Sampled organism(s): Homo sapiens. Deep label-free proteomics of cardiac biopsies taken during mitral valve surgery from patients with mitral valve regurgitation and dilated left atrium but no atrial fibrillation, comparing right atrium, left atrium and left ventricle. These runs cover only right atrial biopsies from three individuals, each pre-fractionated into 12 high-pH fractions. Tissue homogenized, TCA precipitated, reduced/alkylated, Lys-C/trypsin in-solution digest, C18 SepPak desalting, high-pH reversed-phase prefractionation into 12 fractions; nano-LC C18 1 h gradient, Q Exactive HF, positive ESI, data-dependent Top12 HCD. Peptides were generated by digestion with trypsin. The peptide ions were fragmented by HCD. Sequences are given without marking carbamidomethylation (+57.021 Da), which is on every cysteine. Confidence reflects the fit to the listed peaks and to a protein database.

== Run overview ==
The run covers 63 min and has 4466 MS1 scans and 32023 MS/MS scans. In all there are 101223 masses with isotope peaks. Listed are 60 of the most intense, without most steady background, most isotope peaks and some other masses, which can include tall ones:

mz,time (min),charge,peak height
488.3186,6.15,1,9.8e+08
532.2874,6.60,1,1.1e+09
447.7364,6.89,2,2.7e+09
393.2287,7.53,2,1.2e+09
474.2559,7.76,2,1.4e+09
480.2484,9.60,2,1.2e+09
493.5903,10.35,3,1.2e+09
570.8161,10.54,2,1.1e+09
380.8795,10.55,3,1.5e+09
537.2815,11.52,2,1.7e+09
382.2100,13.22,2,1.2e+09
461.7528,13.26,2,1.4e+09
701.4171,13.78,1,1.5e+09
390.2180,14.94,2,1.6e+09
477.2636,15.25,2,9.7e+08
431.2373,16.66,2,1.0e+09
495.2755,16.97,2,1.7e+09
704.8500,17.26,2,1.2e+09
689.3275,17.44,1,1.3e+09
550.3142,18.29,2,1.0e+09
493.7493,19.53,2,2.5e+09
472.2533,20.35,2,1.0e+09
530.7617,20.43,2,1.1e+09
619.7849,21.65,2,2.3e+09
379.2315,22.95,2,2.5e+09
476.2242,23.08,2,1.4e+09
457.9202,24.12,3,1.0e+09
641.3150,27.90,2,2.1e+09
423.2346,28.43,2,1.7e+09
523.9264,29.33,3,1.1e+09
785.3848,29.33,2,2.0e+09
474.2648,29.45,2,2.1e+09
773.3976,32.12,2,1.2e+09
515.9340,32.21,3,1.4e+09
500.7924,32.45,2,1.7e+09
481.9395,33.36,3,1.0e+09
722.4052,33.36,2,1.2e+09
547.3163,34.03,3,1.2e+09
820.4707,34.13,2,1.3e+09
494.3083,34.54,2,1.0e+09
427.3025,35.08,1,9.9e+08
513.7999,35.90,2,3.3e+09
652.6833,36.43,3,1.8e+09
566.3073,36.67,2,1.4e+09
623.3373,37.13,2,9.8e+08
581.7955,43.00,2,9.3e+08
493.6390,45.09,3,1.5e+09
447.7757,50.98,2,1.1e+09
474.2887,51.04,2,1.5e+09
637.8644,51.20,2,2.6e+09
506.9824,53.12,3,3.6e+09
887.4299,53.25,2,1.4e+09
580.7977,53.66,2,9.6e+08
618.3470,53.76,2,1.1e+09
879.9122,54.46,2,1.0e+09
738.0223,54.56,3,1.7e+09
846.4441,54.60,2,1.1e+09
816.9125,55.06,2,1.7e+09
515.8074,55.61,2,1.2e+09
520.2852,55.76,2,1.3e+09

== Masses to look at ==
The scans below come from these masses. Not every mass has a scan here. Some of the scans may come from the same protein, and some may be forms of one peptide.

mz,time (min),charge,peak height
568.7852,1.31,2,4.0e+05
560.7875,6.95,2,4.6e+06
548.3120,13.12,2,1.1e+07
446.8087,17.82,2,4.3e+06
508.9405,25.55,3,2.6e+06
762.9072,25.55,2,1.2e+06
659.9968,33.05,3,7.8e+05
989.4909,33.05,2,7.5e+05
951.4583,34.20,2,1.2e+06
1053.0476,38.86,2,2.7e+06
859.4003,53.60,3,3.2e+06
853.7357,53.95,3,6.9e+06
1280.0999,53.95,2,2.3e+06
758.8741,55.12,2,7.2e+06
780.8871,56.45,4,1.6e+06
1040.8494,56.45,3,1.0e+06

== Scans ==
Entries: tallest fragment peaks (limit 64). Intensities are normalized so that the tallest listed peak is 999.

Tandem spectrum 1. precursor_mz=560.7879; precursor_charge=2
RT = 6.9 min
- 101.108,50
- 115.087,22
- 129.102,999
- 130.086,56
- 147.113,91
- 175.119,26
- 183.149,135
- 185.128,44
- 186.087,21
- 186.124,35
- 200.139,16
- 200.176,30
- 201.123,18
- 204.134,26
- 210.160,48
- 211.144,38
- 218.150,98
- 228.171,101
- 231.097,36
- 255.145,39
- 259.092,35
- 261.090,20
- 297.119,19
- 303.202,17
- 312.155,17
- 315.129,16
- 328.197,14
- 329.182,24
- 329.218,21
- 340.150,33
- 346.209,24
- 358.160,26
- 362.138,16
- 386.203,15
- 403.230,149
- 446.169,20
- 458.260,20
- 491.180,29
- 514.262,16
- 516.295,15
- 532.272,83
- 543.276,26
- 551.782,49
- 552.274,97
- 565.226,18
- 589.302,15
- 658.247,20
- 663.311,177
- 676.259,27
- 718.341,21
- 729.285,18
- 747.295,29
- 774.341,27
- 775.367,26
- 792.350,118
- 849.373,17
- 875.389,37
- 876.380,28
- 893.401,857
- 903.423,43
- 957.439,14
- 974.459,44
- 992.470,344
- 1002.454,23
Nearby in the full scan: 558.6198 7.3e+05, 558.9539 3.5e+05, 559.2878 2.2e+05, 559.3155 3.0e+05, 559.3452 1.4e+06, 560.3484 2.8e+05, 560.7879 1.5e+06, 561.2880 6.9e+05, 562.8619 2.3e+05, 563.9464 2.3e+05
Candidates:
#1 KVTEMEGQAK 0.99
Source protein: Uveal autoantigen with coiled-coil domains and ankyrin repeats (UACA, Q9BZF9)
Interpreted peaks:
mz,ion
101.108,a1
129.102,y1-H2O
130.086,y1-NH3
147.113,y1
186.087,int. GQ
200.139,y2-H2O
200.176,a2
201.123,y2-NH3
210.160,b2-H2O
211.144,b2-NH3
218.150,y2
228.171,b2
231.097,int. TE
261.090,int. EM
297.119,int. EGQ-H2O
315.129,int. EGQ
328.197,y3-H2O
329.182,y3-NH3
329.218,b3
346.209,y3
362.138,int. TEM
386.203,y4-NH3
403.230,y4
446.169,int. MEGQ
458.260,b4
491.180,int. TEME
514.262,y5-H2O
532.272,y5
551.782,precursor-H2O(2+)
552.274,precursor-NH3(2+)
589.302,b5
663.311,y6
718.341,b6
774.341,y7-H2O
775.367,b7
792.350,y7
875.389,y8-H2O
876.380,y8-NH3
893.401,y8
903.423,b8
957.439,b9-NH3
974.459,b9
992.470,y9

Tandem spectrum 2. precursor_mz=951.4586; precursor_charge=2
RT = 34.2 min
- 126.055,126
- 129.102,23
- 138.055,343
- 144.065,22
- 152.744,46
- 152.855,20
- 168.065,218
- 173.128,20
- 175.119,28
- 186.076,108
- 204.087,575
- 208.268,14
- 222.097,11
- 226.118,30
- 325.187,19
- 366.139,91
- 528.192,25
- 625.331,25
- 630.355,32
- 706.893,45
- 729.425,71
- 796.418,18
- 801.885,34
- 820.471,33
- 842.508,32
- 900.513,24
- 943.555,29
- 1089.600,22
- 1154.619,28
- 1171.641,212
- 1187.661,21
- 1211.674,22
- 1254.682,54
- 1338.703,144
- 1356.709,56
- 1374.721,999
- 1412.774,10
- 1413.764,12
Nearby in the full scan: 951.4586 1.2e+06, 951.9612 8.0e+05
Candidates:
#1 N[Glycan:HexNAc2Hex2]NTIVNELVR 0.90
Source protein: Lysosomal alpha-glucosidase (GAA, P10253)
Interpreted peaks:
mz,ion
138.055,HexNAc fragment
144.065,HexNAc fragment
168.065,HexNAc-2H2O
175.119,y1
186.076,HexNAc-H2O
204.087,HexNAc
366.139,HexHexNAc
528.192,Hex2HexNAc
630.355,y5
729.425,y6
842.508,y7
943.555,y8
1171.641,Y0
1374.721,Y1

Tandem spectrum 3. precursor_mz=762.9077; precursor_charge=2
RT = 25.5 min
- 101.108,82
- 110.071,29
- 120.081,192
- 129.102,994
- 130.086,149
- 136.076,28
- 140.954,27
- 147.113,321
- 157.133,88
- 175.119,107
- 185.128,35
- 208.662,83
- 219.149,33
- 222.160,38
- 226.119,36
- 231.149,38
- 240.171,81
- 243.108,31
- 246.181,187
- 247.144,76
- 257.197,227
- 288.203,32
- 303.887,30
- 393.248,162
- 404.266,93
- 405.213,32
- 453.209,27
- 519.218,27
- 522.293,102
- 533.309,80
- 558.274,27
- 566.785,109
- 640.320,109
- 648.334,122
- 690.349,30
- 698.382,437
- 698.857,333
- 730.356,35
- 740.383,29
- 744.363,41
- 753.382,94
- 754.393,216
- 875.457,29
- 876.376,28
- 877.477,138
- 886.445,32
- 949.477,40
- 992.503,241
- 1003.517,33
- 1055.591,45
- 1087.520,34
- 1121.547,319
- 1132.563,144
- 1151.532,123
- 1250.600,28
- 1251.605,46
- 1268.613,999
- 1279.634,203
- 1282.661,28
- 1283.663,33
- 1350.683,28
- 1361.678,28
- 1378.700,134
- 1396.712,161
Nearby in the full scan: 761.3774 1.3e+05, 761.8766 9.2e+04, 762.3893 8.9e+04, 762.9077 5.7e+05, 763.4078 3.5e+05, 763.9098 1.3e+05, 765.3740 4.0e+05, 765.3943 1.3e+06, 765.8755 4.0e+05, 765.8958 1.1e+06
Candidates:
#1 KKFEDINQEFVK 0.99
Source protein: Uveal autoantigen with coiled-coil domains and ankyrin repeats (UACA, Q9BZF9)
Interpreted peaks:
mz,ion
101.108,a1
120.081,immonium F
129.102,y1-H2O
130.086,y1-NH3
147.113,y1
219.149,int. FV-CO
240.171,b2-NH3
243.108,int. NQ
246.181,y2
247.144,int. FV
257.197,b2
393.248,y3
404.266,b3
405.213,int. KFE
519.218,int. NQEF
522.293,y4
533.309,b4
558.274,b9-NH3(2+)
566.785,b9(2+)
640.320,b10(2+)
648.334,b5
690.349,y11-NH3(2+)
698.857,y11(2+)
754.393,precursor-NH3(2+)
875.457,b7
877.477,y7
992.503,y8
1003.517,b8
1121.547,y9
1132.563,b9
1250.600,y10-H2O
1268.613,y10
1279.634,b10
1361.678,b11-NH3
1378.700,b11
1396.712,y11

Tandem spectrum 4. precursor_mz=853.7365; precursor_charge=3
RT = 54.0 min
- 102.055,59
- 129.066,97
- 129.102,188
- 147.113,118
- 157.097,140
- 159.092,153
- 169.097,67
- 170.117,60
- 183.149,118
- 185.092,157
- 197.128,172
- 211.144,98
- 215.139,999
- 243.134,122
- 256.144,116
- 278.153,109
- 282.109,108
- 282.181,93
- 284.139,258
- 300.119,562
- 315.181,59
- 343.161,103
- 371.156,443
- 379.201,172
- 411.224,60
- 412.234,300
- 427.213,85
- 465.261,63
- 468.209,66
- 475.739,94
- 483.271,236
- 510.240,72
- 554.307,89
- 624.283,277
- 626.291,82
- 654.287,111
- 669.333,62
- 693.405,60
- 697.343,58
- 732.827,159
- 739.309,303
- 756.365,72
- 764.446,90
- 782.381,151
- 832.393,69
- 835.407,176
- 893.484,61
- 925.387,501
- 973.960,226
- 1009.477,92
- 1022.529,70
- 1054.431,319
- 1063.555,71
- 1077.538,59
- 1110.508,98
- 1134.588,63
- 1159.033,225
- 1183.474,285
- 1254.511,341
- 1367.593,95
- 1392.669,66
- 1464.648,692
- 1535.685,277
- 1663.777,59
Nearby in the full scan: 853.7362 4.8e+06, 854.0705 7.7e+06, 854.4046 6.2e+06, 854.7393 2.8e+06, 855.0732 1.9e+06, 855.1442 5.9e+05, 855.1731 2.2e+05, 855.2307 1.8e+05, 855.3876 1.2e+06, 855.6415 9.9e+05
Candidates:
#1 EIPSDAPWKAPLAEEWDNMTMK 0.99
Source protein: Amine oxidase [flavin-containing] B (MAOB, P27338)
Interpreted peaks:
mz,ion
102.055,a1
129.102,y1-H2O
147.113,y1
157.097,int. PS-CO
159.092,immonium W
169.097,int. AP
183.149,int. IP-CO
185.092,int. PS
211.144,int. IP
215.139,a2
243.134,b2
256.144,int. PW-CO
278.153,y2
282.109,int. PSD-H2O
282.181,int. APL
284.139,int. PW
300.119,int. PSD
315.181,int. WK
371.156,int. PSDA
379.201,y3
411.224,int. PLAE
412.234,int. PWK
427.213,b4
468.209,int. PSDAP
483.271,int. APWK
510.240,y4
624.283,y5
654.287,int. PSDAPW
693.405,int. PWKAPL
732.827,y12(2+)
739.309,y6
832.393,y14(2+)
925.387,y7
973.960,y16(2+)
1009.477,y17(2+)
1054.431,y8
1077.538,b10-H2O
1110.508,y19(2+)
1159.033,y20(2+)
1183.474,y9
1254.511,y10
1367.593,y11
1464.648,y12
1535.685,y13
1663.777,y14

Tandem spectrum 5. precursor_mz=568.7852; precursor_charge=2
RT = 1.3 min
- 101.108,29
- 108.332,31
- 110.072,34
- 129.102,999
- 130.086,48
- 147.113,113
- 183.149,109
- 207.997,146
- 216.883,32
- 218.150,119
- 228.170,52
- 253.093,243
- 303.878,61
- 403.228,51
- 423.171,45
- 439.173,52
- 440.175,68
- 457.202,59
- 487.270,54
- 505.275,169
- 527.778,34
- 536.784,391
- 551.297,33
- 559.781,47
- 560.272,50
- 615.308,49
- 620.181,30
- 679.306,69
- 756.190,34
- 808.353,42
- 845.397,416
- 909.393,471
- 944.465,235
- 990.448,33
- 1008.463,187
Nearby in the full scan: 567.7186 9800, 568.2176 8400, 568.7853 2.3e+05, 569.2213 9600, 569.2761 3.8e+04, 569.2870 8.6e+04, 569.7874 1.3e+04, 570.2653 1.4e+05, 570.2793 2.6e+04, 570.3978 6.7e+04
Relative to scan 1, this peptide measures about 15.99 Da heavier. The peaks in common include scan 1's b2, y1, y2 and y4. Moved by the same mass: scan 1's b9 to 990.448, y6 to 679.306, y7 to 808.353, y8 to 909.393, y9 to 1008.463.
Candidates:
#1 KVTEM[Oxidation]EGQAK 0.99
Source protein: Uveal autoantigen with coiled-coil domains and ankyrin repeats (UACA, Q9BZF9)
Interpreted peaks:
mz,ion
101.108,a1
129.102,y1-H2O
130.086,y1-NH3
147.113,y1
218.150,y2
228.170,b2
403.228,y4
536.784,precursor-CH4SO(2+)
559.781,precursor-H2O(2+)
560.272,precursor-NH3(2+)
615.308,y6-CH4SO
679.306,y6
808.353,y7
845.397,y8-CH4SO
909.393,y8
944.465,y9-CH4SO
990.448,b9
1008.463,y9

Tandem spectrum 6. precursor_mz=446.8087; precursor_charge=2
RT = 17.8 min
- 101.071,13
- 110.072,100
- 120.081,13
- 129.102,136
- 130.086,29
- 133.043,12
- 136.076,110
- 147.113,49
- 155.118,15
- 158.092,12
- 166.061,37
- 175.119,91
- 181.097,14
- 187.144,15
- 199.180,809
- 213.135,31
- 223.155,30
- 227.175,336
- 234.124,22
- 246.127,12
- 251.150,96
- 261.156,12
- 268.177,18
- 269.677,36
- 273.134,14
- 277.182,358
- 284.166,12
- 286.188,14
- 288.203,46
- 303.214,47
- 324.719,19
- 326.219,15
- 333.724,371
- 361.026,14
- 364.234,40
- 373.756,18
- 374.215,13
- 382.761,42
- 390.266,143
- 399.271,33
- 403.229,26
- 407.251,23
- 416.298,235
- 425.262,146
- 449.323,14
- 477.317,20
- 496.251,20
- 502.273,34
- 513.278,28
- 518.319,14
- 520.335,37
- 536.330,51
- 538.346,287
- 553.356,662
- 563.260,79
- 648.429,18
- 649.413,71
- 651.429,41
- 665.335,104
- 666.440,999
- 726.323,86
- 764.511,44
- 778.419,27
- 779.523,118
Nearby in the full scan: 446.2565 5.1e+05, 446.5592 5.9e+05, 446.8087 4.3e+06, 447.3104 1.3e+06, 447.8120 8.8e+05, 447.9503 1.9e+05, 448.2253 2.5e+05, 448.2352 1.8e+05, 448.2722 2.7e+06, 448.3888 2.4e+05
Candidates:
#1 LIIHLRK 0.99
Source protein: Pseudouridine-5'-phosphatase (PUDP, Q08623)
Interpreted peaks:
mz,ion
110.072,immonium H
129.102,y1-H2O
130.086,y1-NH3
147.113,y1
199.180,a2
223.155,int. IH-CO
227.175,b2
251.150,int. IH
277.182,y4(2+)
286.188,y2-NH3
303.214,y2
333.724,y5(2+)
364.234,int. IIH
373.756,b6(2+)
390.266,y6(2+)
399.271,y3-NH3
407.251,int. HLR
416.298,y3
449.323,a4
477.317,b4
520.335,int. IHLR
536.330,y4-NH3
553.356,y4
649.413,y5-NH3
666.440,y5
779.523,y6

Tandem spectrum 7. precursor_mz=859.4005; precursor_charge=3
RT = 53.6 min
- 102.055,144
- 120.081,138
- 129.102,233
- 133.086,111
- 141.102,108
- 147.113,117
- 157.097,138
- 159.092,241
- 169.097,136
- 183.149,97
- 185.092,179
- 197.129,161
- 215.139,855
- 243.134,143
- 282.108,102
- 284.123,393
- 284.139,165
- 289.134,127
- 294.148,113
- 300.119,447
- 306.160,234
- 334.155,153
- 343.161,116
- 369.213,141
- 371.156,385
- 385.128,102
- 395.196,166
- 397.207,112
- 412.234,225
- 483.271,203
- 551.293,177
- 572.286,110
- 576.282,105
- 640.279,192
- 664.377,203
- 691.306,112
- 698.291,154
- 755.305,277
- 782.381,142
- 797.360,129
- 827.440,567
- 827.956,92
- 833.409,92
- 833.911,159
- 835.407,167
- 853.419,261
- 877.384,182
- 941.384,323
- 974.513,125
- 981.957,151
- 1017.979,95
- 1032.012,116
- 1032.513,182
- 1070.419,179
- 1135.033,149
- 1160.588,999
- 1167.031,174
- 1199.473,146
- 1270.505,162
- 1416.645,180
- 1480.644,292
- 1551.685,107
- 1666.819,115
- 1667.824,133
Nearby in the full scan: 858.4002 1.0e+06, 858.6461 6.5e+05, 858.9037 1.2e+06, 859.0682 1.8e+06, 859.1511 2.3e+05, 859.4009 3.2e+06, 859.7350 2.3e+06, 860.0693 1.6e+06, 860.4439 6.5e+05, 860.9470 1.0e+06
Candidates:
#1 EIPSDAPWKAPLAEEWDNMTM[Oxidation]K with an M+1 precursor 0.99
Source protein: Amine oxidase [flavin-containing] B (MAOB, P27338)
Interpreted peaks:
mz,ion
102.055,a1
129.102,y1-H2O
147.113,y1
159.092,immonium W
215.139,a2
243.134,b2
282.108,int. PSD-H2O
284.123,int. DAP
294.148,y2
300.119,int. PSD
371.156,int. PSDA
395.196,y3
412.234,int. PWK
483.271,int. APWK
576.282,y5-CH4SO
640.279,y5
691.306,y6-CH4SO
755.305,y6
877.384,y7-CH4SO
941.384,y7
981.957,y16(2+)
1070.419,y8
1135.033,y20-CH4SO(2+)
1167.031,y20(2+)
1199.473,y9
1270.505,y10
1416.645,y12-CH4SO
1480.644,y12
1551.685,y13

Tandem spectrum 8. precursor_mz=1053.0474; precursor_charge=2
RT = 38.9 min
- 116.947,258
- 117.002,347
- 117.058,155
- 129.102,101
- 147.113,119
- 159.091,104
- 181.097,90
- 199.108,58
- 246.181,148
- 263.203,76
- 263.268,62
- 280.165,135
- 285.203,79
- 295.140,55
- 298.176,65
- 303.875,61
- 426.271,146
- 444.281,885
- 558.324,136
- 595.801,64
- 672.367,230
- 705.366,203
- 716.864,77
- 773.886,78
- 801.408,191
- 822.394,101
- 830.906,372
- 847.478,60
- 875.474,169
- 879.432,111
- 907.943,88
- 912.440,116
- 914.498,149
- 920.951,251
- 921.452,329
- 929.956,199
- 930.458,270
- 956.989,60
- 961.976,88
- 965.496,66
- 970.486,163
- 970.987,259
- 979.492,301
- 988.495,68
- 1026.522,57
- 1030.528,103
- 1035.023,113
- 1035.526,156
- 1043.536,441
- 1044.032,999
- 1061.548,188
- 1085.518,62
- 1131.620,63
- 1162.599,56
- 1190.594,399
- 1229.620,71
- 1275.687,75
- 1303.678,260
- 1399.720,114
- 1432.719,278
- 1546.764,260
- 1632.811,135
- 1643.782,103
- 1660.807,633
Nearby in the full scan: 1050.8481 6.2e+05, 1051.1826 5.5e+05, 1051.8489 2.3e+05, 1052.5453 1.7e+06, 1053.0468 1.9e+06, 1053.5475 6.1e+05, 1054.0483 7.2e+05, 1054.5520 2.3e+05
Candidates:
#1 RKGFSEGLWEIENNPTVK with an M+1 precursor 0.99
Source protein: Hepatoma-derived growth factor (HDGF, P51858)
Interpreted peaks:
mz,ion
129.102,y1-H2O
147.113,y1
159.091,immonium W
181.097,int. PT-H2O
199.108,int. PT
246.181,y2
280.165,int. PTV-H2O
285.203,b2
298.176,int. PTV
426.271,y4-H2O
444.281,y4
558.324,y5
595.801,b10(2+)
672.367,y6
705.366,b6
716.864,b12(2+)
773.886,b13(2+)
801.408,y7
822.394,b14-NH3(2+)
830.906,b14(2+)
847.478,a8
875.474,b8
879.432,b15(2+)
914.498,y8
920.951,b16-H2O(2+)
921.452,b16-NH3(2+)
929.956,b16(2+)
930.458,b16(2+) 13C
965.496,y17-H2O(2+)
970.486,b17-H2O(2+)
970.987,b17-NH3(2+)
979.492,b17(2+)
1043.536,y9
1044.032,precursor-NH3(2+)
1061.548,b9
1162.599,a10
1190.594,b10
1229.620,y10
1275.687,a11
1303.678,b11
1399.720,y12
1432.719,b12
1546.764,b13
1632.811,a14
1643.782,b14-NH3
1660.807,b14

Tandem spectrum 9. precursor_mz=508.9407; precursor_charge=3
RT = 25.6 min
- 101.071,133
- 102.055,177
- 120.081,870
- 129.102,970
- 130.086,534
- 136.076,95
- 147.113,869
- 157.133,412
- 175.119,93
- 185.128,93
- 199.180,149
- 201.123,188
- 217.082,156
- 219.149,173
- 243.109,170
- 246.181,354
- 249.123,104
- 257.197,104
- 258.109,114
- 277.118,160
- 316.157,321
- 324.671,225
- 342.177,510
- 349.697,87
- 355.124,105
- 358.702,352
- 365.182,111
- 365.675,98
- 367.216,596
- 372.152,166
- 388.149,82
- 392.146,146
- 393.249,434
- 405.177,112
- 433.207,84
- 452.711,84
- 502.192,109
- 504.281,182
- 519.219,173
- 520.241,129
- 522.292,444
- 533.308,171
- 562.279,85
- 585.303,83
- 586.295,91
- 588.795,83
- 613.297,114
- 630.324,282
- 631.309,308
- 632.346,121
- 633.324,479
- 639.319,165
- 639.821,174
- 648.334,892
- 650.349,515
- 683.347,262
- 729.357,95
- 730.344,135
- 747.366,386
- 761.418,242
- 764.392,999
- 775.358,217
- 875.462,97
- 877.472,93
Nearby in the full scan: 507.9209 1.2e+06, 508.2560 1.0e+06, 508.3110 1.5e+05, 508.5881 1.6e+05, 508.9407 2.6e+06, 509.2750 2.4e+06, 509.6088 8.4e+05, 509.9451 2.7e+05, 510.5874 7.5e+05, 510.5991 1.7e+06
The same neutral mass as scan 3, in a different charge state and at about the same time. Shared peaks include that scan's b4, b5, b7, y1, y2, y3, y4 and y7.
Candidates:
#1 KKFEDINQEFVK 0.99
Source protein: Uveal autoantigen with coiled-coil domains and ankyrin repeats (UACA, Q9BZF9)
Interpreted peaks:
mz,ion
101.071,immonium Q
102.055,immonium E
120.081,immonium F
129.102,b2(2+)
130.086,y1-NH3
147.113,y1
243.109,int. NQ
246.181,y2
249.123,int. FE-CO
257.197,b2
258.109,int. QE
277.118,int. FE
316.157,b5-NH3(2+)
324.671,b5(2+)
372.152,int. NQE
392.146,int. FED
393.249,y3
405.177,int. QEF
504.281,y4-H2O
519.219,int. NQEF
520.241,int. KFED
522.292,y4
533.308,b4
630.324,b5-H2O
631.309,b5-NH3
632.346,y5-H2O
633.324,y5-NH3
648.334,b5
650.349,y5
747.366,y6-NH3
761.418,b6
764.392,y6
875.462,b7
877.472,y7

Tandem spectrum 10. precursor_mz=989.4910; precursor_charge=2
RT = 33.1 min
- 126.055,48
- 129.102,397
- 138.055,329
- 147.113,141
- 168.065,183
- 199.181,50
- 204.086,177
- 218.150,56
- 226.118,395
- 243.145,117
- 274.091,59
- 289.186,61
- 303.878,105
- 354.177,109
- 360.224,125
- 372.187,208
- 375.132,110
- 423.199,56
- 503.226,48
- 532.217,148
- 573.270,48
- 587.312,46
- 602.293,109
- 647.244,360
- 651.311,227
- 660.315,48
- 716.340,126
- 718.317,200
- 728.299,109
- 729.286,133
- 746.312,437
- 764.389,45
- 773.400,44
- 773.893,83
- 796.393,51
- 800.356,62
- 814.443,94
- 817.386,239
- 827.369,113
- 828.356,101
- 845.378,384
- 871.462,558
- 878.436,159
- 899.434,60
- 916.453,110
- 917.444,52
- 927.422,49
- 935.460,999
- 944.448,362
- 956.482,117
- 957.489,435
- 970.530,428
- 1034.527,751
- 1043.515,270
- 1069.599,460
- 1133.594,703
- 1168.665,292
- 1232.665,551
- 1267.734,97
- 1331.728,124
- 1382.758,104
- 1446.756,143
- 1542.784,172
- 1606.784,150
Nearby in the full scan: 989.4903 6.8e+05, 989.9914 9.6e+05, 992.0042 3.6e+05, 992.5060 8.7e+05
Candidates:
#1 [Acetyl]-SNKCDVVVVGGGISGM[Oxidation]AAAK 0.99
Source protein: Amine oxidase [flavin-containing] B (MAOB, P27338)
Interpreted peaks:
mz,ion
129.102,y1-H2O
147.113,y1
218.150,y2
243.145,int. NK
289.186,y3
354.177,b3-H2O
360.224,y4
372.187,b3
375.132,int. CDV
503.226,int. KCDV
532.217,b4
587.312,y7-CH4SO
647.244,b5
651.311,y7
718.317,a6
728.299,b6-H2O
729.286,b6-NH3
746.312,b6
764.389,y8
814.443,y10-CH4SO
817.386,a7
827.369,b7-H2O
828.356,b7-NH3
845.378,b7
871.462,y11-CH4SO
878.436,y10
916.453,a8
917.444,y11-H2O
927.422,b8-NH3
935.460,y11
944.448,b8
957.489,precursor-CH4SO(2+)
970.530,y12-CH4SO
1034.527,y12
1043.515,b9
1069.599,y13-CH4SO
1133.594,y13
1168.665,y14-CH4SO
1232.665,y14
1267.734,y15-CH4SO
1331.728,y15
1382.758,y16-CH4SO
1446.756,y16
1542.784,y17-CH4SO
1606.784,y17

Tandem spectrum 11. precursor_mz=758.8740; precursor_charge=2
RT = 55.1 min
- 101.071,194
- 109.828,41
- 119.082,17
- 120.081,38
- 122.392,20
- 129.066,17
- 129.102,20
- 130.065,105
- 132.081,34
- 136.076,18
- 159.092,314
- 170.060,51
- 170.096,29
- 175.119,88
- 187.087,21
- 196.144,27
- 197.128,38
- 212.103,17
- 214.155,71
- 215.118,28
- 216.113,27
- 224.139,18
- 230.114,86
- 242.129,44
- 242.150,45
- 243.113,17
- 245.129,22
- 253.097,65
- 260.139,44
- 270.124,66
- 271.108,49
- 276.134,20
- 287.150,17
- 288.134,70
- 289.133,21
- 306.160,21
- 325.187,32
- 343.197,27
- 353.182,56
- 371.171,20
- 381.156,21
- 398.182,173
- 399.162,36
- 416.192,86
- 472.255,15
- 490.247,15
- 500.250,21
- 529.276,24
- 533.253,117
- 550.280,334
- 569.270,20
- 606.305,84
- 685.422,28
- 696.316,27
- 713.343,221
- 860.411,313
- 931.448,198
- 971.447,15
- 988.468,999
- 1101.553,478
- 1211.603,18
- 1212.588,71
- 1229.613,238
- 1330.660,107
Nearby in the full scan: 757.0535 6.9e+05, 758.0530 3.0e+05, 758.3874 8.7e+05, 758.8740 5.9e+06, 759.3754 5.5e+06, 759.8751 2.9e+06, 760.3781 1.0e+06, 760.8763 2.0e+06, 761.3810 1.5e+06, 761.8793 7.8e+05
Candidates:
#1 WTQLGAFYPFMR 0.99
Source protein: Lysosomal alpha-glucosidase (GAA, P10253)
Interpreted peaks:
mz,ion
101.071,immonium Q
120.081,immonium F
129.066,int. GA
136.076,immonium Y
159.092,immonium W
175.119,y1
212.103,int. TQ-H2O
214.155,int. QL-CO
230.114,int. TQ
242.150,int. QL
245.129,int. PF
260.139,a2
270.124,b2-H2O
276.134,int. GAF
288.134,b2
289.133,y2-NH3
306.160,y2
325.187,int. TQL-H2O
343.197,int. TQL
398.182,b3-H2O
399.162,b3-NH3
416.192,b3
529.276,b4
533.253,y4-NH3
550.280,y4
569.270,b5-NH3
696.316,y5-NH3
713.343,y5
860.411,y6
931.448,y7
971.447,y8-NH3
988.468,y8
1101.553,y9
1212.588,y10-NH3
1229.613,y10
1330.660,y11

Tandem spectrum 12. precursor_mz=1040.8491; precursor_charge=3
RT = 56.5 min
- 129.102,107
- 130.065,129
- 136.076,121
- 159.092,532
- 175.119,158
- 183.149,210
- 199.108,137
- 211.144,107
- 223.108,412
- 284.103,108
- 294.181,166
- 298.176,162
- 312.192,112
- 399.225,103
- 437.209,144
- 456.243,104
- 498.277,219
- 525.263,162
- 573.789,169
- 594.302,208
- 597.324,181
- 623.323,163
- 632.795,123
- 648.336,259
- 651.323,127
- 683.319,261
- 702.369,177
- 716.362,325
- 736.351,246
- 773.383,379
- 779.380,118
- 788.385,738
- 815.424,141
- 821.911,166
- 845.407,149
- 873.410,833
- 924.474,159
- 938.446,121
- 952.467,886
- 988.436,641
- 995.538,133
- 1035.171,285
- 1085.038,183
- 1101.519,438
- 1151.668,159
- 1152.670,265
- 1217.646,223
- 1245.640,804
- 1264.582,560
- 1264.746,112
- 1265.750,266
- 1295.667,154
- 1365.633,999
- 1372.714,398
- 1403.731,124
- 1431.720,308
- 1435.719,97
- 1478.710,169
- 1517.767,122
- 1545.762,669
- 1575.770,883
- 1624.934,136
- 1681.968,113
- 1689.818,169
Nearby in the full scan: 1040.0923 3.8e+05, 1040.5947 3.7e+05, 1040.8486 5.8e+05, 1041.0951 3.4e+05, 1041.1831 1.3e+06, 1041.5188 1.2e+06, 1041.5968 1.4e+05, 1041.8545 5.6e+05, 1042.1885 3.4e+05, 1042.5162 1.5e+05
Candidates:
#1 SYPFRGPFPPVWNPITYLDHNNFWR 0.99
Source protein: Amine oxidase [flavin-containing] B (MAOB, P27338)
Interpreted peaks:
mz,ion
136.076,immonium Y
159.092,immonium W
175.119,y1
183.149,int. PI-CO
211.144,int. PI
223.108,a2
294.181,int. PPV
312.192,int. PIT
437.209,y6(2+)
525.263,b9(2+)
573.789,b10(2+)
594.302,int. PPVWN
623.323,b11(2+)
632.795,y9(2+)
651.323,b5
683.319,y10(2+)
702.369,int. PFRGPF
716.362,b12(2+)
736.351,y5
773.383,b13(2+)
779.380,y12-H2O(2+)
788.385,y12(2+)
821.911,b14(2+)
845.407,y13(2+)
873.410,y6
924.474,a8
938.446,y14(2+)
952.467,b8
988.436,y7
1035.171,precursor-NH3(3+)
1085.038,y17(2+)
1101.519,y8
1217.646,a11
1245.640,b11
1264.582,y9
1365.633,y10
1403.731,a12
1431.720,b12
1435.719,y23(2+)
1478.710,y11
1517.767,a13
1545.762,b13
1575.770,y12
1689.818,y13

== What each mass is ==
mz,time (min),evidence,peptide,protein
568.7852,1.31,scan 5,KVTEM[Oxidation]EGQAK,UACA
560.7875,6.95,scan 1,KVTEMEGQAK,UACA
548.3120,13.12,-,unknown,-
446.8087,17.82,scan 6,LIIHLRK,PUDP
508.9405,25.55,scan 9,KKFEDINQEFVK,UACA
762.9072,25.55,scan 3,KKFEDINQEFVK,UACA
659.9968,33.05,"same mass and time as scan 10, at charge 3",[Acetyl]-SNKCDVVVVGGGISGM[Oxidation]AAAK,MAOB
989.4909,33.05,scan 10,[Acetyl]-SNKCDVVVVGGGISGM[Oxidation]AAAK,MAOB
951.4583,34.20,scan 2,N[Glycan:HexNAc2Hex2]NTIVNELVR,GAA
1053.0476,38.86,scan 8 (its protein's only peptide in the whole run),RKGFSEGLWEIENNPTVK with an M+1 precursor,HDGF (rests on one peptide)
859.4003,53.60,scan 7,EIPSDAPWKAPLAEEWDNMTM[Oxidation]K with an M+1 precursor,MAOB
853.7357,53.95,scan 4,EIPSDAPWKAPLAEEWDNMTMK,MAOB
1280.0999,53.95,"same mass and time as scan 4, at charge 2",EIPSDAPWKAPLAEEWDNMTMK,MAOB
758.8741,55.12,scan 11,WTQLGAFYPFMR,GAA
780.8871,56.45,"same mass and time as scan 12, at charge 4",SYPFRGPFPPVWNPITYLDHNNFWR,MAOB
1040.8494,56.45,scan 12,SYPFRGPFPPVWNPITYLDHNNFWR,MAOB

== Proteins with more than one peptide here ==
- Scans 1, 3, 5 and 9: 2 peptides of Uveal autoantigen with coiled-coil domains and ankyrin repeats (UACA, Q9BZF9). These scans cover residues 608-617 and 888-899 of its 1416 residues.
- Scans 2 and 11: 2 peptides of Lysosomal alpha-glucosidase (GAA, P10253). These scans cover residues 661-672 and 882-891 of its 952 residues.
- Scans 4, 7, 10 and 12: 3 peptides of Amine oxidase [flavin-containing] B (MAOB, P27338). These scans cover residues 2-21, 96-120 and 128-149 of its 520 residues.